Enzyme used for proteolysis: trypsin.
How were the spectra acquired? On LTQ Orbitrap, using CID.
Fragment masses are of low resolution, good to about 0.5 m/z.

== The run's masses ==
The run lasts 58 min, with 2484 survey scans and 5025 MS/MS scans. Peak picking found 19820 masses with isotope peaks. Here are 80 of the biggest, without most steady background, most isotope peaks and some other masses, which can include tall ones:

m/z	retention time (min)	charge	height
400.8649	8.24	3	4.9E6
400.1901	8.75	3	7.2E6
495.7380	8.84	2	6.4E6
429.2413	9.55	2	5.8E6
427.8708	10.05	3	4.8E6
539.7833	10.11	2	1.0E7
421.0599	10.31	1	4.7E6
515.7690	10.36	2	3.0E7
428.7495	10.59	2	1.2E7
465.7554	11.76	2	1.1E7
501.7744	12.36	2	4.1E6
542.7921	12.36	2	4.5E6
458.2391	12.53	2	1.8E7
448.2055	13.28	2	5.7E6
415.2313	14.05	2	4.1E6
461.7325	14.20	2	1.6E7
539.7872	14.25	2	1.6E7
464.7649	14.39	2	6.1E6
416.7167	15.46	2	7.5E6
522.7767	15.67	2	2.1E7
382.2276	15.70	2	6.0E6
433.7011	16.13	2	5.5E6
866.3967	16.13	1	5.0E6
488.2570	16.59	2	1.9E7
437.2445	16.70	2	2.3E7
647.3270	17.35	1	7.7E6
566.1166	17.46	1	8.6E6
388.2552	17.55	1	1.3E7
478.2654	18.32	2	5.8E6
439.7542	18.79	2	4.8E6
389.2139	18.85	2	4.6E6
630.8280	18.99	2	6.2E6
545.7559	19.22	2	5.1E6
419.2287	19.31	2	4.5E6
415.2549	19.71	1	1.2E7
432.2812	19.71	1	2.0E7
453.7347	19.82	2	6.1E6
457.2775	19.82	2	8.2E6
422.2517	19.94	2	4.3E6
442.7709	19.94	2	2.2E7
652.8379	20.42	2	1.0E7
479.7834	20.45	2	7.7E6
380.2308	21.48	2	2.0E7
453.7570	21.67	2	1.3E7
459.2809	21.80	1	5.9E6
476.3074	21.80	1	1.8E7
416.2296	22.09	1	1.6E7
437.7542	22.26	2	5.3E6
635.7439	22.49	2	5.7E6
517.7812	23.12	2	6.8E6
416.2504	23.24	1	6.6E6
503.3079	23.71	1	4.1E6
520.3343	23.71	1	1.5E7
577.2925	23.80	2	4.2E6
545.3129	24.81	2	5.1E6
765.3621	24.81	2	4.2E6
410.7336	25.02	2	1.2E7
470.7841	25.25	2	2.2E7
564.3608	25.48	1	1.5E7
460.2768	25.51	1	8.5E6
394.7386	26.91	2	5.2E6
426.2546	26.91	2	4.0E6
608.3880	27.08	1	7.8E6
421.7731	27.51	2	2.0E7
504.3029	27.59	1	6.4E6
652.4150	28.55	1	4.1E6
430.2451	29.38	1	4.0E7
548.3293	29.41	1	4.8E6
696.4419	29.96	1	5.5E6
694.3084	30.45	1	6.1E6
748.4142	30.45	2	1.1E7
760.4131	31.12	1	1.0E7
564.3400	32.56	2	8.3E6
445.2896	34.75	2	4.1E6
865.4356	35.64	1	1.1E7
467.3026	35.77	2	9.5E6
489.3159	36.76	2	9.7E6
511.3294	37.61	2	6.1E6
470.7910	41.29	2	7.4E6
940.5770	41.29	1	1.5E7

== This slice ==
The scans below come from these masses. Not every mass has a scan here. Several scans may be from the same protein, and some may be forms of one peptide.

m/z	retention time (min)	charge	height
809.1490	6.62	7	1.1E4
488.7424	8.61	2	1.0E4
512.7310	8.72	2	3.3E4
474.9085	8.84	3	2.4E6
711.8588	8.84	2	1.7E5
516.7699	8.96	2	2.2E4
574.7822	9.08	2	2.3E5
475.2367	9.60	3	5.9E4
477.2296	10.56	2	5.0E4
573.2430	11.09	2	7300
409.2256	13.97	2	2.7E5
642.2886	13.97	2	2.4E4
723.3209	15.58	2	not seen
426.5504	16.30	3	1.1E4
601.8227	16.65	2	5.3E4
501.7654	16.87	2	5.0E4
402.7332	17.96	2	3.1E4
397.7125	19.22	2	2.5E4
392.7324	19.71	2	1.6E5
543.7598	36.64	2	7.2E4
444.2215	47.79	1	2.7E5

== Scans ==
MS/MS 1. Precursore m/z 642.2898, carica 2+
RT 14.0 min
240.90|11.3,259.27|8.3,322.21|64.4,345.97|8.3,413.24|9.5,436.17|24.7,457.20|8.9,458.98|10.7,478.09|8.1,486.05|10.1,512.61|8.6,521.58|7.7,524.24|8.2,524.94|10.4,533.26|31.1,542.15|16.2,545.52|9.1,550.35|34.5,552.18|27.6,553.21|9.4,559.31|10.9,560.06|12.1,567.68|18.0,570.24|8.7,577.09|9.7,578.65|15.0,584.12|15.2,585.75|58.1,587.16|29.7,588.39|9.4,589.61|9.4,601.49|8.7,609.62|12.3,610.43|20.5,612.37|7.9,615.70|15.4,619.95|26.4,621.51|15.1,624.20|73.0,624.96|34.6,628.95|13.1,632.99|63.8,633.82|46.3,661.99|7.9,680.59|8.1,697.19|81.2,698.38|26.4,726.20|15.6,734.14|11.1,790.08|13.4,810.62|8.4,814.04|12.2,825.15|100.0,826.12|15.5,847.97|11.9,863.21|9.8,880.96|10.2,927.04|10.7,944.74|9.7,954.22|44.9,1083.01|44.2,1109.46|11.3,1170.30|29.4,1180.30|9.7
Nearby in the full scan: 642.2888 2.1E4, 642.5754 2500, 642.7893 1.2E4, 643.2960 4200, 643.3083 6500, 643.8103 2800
Assigned peaks: 322.21 -> y2 | 436.17 -> y3 | 550.35 -> y4 | 697.19 -> y5 | 825.15 -> y6 | 413.24 -> y6++ | 1170.30 -> y9 | 585.75 -> y9++ | 458.98 -> b4 | 587.16 -> b5 | 734.14 -> b6 | 1109.46 -> b9 | 570.24 -> b5-NH3 | 632.99 -> parent-H2O++ | 698.38 -> y5 iso1 | 826.12 -> y6 iso1
Putative peptide: ITEDQM(ox)NNFR (0.98)

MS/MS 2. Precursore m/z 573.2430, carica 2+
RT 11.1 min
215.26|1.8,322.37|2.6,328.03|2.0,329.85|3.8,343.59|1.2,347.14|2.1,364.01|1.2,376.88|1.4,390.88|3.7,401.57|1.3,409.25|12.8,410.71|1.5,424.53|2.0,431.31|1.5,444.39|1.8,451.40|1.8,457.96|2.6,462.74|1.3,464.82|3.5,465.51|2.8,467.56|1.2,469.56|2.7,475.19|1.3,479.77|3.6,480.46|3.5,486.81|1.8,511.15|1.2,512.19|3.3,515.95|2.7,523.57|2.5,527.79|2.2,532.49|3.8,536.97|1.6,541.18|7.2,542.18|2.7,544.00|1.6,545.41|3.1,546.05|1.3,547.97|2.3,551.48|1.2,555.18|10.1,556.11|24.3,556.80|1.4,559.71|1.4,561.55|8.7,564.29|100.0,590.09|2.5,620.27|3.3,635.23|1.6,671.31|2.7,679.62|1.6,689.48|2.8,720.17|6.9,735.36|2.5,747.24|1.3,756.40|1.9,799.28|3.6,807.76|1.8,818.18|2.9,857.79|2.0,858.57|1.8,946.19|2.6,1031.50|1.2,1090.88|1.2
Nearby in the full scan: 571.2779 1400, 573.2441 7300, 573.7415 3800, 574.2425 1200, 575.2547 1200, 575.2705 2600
Assigned peaks: 409.25 -> y3 | 556.11 -> y4 | 671.31 -> y5 | 799.28 -> y6 | 946.19 -> y7 | 347.14 -> b3 | 590.09 -> b5 | 720.17 -> b6-NH3 | 564.29 -> parent-H2O++
Putative peptide: QAM(ox)QDFSM(ox)R (0.99)

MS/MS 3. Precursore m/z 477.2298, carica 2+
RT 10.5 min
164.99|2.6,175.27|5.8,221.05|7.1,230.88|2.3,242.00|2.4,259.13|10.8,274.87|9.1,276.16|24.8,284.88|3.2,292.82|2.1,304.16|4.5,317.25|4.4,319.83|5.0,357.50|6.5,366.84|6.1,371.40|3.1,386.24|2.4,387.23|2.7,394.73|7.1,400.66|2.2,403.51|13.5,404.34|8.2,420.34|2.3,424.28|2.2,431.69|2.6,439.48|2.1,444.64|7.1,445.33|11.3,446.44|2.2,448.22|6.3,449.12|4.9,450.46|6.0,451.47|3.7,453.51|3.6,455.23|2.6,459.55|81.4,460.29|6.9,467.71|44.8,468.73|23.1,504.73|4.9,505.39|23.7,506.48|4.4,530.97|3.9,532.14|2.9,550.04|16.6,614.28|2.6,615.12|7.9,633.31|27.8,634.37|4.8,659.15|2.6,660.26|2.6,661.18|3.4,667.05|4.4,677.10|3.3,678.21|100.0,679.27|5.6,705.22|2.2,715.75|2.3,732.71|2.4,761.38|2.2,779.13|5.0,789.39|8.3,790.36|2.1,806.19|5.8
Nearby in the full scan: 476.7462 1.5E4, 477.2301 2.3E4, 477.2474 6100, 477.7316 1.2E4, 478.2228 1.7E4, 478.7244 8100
Assigned peaks: 175.27 -> y1 | 304.16 -> y2 | 550.04 -> y4 | 678.21 -> y5 | 276.16 -> b2 | 789.39 -> y6-NH3 | 259.13 -> b2-NH3 | 387.23 -> b3-NH3 | 633.31 -> b5-NH3 | 761.38 -> b6-H2O | 403.51 -> y3 or y6++ | 634.37 -> b5-NH3 iso1 | 679.27 -> y5 iso1 | 790.36 -> y6-NH3 iso1
Putative peptide: FQQM(ox)VER (0.99)

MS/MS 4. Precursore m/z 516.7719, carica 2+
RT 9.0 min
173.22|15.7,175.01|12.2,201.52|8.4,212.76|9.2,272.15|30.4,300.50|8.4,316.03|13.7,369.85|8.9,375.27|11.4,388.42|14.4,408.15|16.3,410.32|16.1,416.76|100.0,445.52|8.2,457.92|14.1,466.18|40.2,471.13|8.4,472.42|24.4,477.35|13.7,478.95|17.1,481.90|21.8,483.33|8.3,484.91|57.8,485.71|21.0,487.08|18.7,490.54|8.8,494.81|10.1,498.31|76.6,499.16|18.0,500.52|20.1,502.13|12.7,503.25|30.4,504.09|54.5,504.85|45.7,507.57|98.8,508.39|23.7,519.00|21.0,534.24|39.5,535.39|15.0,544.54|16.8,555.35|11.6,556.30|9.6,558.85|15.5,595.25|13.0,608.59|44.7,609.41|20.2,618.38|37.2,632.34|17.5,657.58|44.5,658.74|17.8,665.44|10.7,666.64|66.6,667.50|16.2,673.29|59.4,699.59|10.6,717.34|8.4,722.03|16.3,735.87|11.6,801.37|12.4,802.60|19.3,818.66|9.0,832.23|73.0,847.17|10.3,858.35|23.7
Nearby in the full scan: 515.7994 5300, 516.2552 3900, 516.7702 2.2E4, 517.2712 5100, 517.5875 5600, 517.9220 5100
Assigned peaks: 175.01 -> y1 | 375.27 -> y3 | 503.25 -> y4 | 618.38 -> y5 | 717.34 -> y6 | 832.23 -> y7 | 416.76 -> y7++ | 466.18 -> y8++ | 316.03 -> b3 | 858.35 -> b8 | 173.22 -> a2 | 507.57 -> parent-H2O++
Putative peptide: TVDVDKAER (0.99)

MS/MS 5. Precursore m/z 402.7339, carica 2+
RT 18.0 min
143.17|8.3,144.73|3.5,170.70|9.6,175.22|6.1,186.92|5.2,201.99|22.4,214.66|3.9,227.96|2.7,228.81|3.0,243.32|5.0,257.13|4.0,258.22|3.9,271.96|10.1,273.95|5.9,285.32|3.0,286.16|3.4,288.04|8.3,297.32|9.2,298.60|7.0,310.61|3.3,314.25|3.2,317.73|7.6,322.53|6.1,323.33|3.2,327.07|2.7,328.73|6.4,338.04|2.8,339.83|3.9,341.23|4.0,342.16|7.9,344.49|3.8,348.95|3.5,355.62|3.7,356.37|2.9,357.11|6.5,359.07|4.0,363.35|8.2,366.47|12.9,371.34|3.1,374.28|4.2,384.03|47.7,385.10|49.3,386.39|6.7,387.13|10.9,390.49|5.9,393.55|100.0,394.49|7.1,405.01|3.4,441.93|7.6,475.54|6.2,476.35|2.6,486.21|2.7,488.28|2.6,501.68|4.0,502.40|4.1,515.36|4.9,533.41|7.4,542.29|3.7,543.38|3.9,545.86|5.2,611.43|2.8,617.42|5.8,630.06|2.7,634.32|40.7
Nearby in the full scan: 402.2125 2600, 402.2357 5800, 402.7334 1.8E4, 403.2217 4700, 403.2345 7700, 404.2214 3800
Assigned peaks: 363.35 -> y3 | 634.32 -> y6 | 271.96 -> b3 | 143.17 -> a2 | 393.55 -> parent-H2O++
Putative peptide: GITGLTSR (0.99)

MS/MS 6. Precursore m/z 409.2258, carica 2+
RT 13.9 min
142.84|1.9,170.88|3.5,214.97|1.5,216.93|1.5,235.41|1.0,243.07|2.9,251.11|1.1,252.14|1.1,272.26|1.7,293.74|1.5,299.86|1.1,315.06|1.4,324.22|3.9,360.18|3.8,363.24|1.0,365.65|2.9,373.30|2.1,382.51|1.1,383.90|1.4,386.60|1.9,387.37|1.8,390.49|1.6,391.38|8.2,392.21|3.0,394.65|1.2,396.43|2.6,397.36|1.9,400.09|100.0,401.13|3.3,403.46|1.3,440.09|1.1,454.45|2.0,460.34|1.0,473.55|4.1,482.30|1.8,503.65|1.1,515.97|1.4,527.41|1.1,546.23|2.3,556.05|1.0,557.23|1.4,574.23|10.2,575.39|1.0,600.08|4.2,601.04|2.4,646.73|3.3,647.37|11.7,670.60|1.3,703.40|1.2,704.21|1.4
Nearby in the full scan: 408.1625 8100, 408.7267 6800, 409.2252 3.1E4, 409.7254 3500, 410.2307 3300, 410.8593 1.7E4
Assigned peaks: 360.18 -> y3 | 546.23 -> y5 | 647.37 -> y6 | 324.22 -> y6++ | 243.07 -> y2-H2O | 400.09 -> parent-H2O++
Putative peptide: GLTDAVNK (0.40); another sequence or form (0.60)

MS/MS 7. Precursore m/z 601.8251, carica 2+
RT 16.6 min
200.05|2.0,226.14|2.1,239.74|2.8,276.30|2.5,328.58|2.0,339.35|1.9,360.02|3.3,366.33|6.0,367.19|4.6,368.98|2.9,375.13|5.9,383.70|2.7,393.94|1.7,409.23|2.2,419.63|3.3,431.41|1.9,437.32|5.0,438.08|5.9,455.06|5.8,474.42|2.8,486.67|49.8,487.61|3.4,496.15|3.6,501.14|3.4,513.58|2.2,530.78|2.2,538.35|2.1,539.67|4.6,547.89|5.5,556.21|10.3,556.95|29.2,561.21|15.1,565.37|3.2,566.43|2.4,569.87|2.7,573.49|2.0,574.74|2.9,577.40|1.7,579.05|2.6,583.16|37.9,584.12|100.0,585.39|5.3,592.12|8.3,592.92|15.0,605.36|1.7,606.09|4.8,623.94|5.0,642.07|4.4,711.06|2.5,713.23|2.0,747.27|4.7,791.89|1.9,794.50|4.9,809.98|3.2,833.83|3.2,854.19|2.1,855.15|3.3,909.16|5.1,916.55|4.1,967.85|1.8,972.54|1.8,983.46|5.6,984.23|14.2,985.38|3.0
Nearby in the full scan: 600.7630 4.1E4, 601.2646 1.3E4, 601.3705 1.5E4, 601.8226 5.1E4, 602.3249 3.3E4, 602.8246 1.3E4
Assigned peaks: 375.13 -> y3 | 561.21 -> y5 | 747.27 -> y7 | 486.67 -> y9++ | 592.92 -> parent-H2O++
Putative peptide: ETPQSVSVVTR (0.99)

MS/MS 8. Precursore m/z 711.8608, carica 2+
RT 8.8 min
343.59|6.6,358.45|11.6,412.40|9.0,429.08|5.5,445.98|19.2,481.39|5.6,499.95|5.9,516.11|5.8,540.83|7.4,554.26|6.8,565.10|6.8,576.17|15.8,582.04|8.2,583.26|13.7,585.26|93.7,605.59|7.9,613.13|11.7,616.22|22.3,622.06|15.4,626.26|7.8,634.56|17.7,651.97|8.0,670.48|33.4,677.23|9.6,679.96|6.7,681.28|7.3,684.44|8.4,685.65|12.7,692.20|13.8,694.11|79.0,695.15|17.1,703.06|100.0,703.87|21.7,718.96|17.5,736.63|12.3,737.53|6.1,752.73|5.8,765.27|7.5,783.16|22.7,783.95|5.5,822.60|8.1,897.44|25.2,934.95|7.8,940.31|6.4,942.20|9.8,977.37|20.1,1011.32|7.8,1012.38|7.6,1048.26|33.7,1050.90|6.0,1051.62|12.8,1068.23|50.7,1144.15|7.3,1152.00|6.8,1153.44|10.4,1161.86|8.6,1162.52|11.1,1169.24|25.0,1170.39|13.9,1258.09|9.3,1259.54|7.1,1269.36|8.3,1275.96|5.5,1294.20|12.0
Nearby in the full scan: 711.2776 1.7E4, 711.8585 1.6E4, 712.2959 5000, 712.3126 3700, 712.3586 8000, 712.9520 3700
Assigned peaks: 445.98 -> y4 | 583.26 -> y5 | 783.16 -> y7 | 897.44 -> y8 | 1011.32 -> y9 | 1068.23 -> y10 | 1169.24 -> y11 | 585.26 -> y11++ | 634.56 -> y12++ | 977.37 -> b10 | 1048.26 -> b11 | 1162.52 -> b12 | 429.08 -> y4-NH3 | 565.10 -> y5-H2O | 651.97 -> y6-H2O | 765.27 -> y7-H2O | 622.06 -> b7-H2O | 1259.54 -> b13-NH3 | 703.06 -> parent-H2O++ | 1170.39 -> y11 iso1
Putative peptide: GPVTGNNISHANNK (0.99)

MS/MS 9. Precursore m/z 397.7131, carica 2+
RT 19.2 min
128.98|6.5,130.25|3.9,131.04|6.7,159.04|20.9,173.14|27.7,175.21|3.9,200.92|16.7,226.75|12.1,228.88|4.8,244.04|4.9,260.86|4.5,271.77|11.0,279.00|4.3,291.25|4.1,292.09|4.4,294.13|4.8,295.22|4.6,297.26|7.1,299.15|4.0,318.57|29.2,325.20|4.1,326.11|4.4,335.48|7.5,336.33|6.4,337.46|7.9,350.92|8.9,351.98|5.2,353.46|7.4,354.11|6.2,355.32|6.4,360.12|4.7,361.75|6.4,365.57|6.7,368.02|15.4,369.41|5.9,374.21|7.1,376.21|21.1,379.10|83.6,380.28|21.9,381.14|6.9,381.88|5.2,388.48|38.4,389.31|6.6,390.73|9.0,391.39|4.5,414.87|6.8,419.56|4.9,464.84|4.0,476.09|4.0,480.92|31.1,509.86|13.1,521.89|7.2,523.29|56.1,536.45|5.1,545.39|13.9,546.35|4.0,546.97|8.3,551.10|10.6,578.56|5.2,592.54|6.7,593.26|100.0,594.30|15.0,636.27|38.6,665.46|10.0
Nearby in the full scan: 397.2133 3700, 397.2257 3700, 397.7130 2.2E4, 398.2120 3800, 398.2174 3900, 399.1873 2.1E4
Assigned peaks: 175.21 -> y1 | 376.21 -> y3 | 523.29 -> y4 | 636.27 -> y5 | 318.57 -> y5++ | 159.04 -> b2 | 131.04 -> a2 | 388.48 -> parent-H2O++
Putative peptide: SALFNSR (0.90)

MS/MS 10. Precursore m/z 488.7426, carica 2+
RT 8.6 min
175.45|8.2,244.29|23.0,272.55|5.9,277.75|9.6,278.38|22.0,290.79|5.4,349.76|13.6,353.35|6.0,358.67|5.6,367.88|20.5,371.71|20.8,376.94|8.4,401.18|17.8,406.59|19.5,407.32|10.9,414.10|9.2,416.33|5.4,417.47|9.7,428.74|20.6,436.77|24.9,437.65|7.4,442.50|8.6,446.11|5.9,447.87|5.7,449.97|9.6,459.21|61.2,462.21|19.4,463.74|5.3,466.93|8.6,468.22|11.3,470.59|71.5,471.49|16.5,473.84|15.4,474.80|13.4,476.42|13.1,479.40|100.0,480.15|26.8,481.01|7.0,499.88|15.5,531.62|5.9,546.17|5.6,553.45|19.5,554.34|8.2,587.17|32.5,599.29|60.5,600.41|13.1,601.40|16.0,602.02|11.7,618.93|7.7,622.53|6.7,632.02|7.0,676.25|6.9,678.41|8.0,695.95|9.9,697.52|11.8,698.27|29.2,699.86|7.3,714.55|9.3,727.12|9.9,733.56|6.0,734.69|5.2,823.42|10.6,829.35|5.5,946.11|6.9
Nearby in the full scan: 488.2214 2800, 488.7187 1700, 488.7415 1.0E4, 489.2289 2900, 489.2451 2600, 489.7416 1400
Assigned peaks: 244.29 -> y2 | 459.21 -> y4 | 587.17 -> y6 | 367.88 -> y7++ | 829.35 -> y8-H2O | 479.40 -> parent-H2O++
Putative peptide: ELM(ox)GATNPK (0.40); another sequence or form (0.60)

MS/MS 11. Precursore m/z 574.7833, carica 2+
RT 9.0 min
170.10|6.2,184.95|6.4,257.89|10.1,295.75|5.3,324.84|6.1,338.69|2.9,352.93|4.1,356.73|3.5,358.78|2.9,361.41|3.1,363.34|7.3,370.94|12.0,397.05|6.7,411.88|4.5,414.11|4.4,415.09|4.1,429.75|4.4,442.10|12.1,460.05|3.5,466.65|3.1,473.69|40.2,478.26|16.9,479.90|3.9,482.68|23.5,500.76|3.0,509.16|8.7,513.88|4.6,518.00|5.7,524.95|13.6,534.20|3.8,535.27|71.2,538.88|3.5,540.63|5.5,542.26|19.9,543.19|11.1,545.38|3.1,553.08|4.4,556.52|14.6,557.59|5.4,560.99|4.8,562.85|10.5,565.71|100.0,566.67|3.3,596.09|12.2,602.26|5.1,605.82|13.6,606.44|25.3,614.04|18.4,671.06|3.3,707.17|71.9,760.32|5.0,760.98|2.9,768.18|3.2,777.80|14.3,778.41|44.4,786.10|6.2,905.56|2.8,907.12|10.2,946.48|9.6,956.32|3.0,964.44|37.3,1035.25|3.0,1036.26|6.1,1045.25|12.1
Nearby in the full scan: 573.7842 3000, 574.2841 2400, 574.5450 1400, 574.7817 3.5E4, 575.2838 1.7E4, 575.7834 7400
Assigned peaks: 707.17 -> y7 | 778.41 -> y8 | 907.12 -> y9 | 964.44 -> y10 | 482.68 -> y10++ | 1035.25 -> y11 | 184.95 -> b2 | 370.94 -> b4 | 442.10 -> b5 | 786.10 -> b9 | 602.26 -> y6-H2O | 760.32 -> y8-H2O | 473.69 -> y10-H2O++ | 509.16 -> y11-H2O++ | 352.93 -> b4-H2O | 768.18 -> b9-H2O | 956.32 -> b11-H2O | 414.11 -> a5 | 565.71 -> parent-H2O++
Putative peptide: LAGEASAQ(deam)GTSR (0.90)

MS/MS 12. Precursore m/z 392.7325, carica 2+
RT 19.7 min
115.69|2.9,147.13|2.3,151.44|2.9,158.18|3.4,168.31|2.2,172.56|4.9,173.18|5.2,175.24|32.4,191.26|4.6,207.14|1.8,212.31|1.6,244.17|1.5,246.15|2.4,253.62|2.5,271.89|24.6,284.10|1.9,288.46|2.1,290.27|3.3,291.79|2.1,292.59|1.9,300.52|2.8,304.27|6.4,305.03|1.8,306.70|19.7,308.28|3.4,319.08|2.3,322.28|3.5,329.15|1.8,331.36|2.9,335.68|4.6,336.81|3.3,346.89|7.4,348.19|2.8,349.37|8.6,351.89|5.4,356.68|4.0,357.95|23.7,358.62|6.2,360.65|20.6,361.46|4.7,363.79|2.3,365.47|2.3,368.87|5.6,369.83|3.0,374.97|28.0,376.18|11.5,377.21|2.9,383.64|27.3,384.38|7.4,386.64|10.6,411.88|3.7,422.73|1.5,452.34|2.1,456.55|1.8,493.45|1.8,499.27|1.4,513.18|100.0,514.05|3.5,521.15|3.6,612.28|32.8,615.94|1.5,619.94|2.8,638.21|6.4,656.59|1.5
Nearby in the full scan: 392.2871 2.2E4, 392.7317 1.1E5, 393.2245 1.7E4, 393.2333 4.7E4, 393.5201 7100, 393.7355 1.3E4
Assigned peaks: 147.13 -> y1 | 246.15 -> y2 | 513.18 -> y5 | 612.28 -> y6 | 306.70 -> y6++ | 271.89 -> b3 | 638.21 -> b7 | 521.15 -> b6-H2O | 383.64 -> parent-H2O++ | 514.05 -> y5 iso1
Putative peptide: GDVPGLVK (0.75); another sequence or form (0.25)

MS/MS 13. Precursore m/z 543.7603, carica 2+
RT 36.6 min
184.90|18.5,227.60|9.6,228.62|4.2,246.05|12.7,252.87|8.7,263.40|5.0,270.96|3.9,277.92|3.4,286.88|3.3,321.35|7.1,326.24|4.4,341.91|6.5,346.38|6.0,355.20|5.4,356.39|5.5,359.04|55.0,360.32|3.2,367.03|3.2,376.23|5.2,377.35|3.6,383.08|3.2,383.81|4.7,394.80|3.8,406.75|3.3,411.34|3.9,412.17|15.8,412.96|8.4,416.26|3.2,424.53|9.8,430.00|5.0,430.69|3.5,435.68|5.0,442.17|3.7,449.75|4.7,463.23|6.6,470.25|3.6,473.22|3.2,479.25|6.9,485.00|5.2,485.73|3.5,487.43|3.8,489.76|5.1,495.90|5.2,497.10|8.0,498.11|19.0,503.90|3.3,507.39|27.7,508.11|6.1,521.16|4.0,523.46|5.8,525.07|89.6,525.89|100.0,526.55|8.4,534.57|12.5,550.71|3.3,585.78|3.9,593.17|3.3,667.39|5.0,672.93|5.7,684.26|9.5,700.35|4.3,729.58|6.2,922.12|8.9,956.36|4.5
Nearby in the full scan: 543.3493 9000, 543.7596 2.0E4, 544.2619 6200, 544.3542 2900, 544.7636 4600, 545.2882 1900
Assigned peaks: 684.26 -> y6 | 479.25 -> y4-NH3 | 534.57 -> parent-H2O++
Putative peptide: VGVFTSTDNF (0.50); another sequence or form (0.50)

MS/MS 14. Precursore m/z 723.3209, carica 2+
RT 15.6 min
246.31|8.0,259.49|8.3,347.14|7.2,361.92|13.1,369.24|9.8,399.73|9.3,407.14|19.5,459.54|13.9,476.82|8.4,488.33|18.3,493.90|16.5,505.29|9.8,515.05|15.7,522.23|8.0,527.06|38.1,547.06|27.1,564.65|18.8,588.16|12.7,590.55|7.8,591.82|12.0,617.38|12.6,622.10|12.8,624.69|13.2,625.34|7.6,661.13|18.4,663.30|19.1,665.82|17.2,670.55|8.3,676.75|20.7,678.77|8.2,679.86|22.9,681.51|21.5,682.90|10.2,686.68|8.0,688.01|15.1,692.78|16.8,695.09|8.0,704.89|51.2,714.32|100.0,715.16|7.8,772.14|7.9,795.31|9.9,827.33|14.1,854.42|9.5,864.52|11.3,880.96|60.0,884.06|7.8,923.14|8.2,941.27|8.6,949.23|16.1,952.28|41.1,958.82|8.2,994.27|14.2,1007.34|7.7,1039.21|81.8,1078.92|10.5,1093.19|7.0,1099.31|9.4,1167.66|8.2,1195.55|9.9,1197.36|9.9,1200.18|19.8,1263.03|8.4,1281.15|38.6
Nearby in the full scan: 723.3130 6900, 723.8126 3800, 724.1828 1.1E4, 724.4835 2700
Assigned peaks: 347.14 -> y3 | 880.96 -> y8 | 665.82 -> y13++ | 679.86 -> b7 | 1099.31 -> b11 | 1200.18 -> b12 | 547.06 -> b6-H2O | 923.14 -> b9-H2O | 1281.15 -> b13-H2O | 714.32 -> parent-H2O++
Putative peptide: DAGFSSDM(ox)NSATVK (0.98)

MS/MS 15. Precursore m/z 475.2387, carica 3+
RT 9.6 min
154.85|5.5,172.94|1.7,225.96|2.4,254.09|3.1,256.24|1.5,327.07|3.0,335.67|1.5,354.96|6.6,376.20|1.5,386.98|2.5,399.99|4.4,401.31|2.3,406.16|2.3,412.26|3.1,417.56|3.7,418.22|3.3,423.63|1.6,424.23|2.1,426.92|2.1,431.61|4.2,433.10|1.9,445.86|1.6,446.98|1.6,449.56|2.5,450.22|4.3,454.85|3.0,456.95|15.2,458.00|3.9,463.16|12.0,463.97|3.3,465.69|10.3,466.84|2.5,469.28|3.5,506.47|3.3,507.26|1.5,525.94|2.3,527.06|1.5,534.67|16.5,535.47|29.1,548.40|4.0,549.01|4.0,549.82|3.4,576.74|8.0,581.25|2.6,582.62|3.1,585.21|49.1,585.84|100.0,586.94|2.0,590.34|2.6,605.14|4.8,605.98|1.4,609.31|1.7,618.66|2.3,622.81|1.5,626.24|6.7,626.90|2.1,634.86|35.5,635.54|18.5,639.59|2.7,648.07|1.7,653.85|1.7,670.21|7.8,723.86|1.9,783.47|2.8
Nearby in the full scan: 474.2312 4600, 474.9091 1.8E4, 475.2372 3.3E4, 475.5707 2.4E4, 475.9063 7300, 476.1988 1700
Assigned peaks: 670.21 -> y6 | 535.47 -> y10++ | 585.84 -> y11++ | 634.86 -> y12++ | 154.85 -> b2 | 254.09 -> b3 | 354.96 -> b4 | 576.74 -> y11-H2O++ | 225.96 -> a3
Putative peptide: GPVTGN(deam)NISHANNK (0.40); GPVTGNN(deam)ISHANNK (0.40); GPVTGNNISHANNK selected as M+1 (0.05); GPVTGNNISHANN(deam)K (0.05)

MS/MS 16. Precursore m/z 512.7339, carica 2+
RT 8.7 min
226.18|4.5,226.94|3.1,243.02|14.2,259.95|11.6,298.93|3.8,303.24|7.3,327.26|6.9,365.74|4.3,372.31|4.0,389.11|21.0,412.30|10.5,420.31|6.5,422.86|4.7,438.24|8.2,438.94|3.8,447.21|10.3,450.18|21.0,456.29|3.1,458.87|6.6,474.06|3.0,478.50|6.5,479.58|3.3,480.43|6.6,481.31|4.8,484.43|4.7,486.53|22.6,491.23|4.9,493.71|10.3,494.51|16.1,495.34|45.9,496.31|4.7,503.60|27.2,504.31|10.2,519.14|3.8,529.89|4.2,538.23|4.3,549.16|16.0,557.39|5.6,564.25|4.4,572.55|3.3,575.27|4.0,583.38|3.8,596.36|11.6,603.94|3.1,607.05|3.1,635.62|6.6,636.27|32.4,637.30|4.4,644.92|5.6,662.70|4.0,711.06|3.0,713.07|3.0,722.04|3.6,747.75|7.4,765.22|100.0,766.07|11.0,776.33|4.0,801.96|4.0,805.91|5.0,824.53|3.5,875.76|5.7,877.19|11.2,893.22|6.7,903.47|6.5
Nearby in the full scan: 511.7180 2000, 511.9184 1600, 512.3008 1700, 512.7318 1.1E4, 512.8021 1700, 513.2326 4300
Assigned peaks: 303.24 -> y2 | 450.18 -> y3 | 549.16 -> y4 | 636.27 -> y5 | 765.22 -> y6 | 447.21 -> y7++ | 259.95 -> b2 | 389.11 -> b3 | 575.27 -> b5 | 438.24 -> y7-H2O++ | 243.02 -> b2-NH3 | 503.60 -> parent-H2O++ | 637.30 -> y5 iso1 | 766.07 -> y6 iso1
Putative peptide: MQESVM(ox)QR (0.99)

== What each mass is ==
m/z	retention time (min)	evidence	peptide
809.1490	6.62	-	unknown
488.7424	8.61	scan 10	ELM(ox)GATNPK (only a guess)
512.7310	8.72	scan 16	MQESVM(ox)QR
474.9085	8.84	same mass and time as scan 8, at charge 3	GPVTGNNISHANNK
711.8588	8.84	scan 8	GPVTGNNISHANNK
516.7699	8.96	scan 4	TVDVDKAER
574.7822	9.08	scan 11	LAGEASAQ(deam)GTSR
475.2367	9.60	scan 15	GPVTGN(deam)NISHANNK (modification uncertain)
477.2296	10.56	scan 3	FQQM(ox)VER
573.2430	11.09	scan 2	QAM(ox)QDFSM(ox)R
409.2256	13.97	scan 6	GLTDAVNK (only a guess)
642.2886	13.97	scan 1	ITEDQM(ox)NNFR
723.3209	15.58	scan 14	DAGFSSDM(ox)NSATVK
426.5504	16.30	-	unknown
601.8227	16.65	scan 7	ETPQSVSVVTR
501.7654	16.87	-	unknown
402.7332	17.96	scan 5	GITGLTSR
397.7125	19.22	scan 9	SALFNSR
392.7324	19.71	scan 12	GDVPGLVK (uncertain)
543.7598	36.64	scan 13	VGVFTSTDNF (uncertain)
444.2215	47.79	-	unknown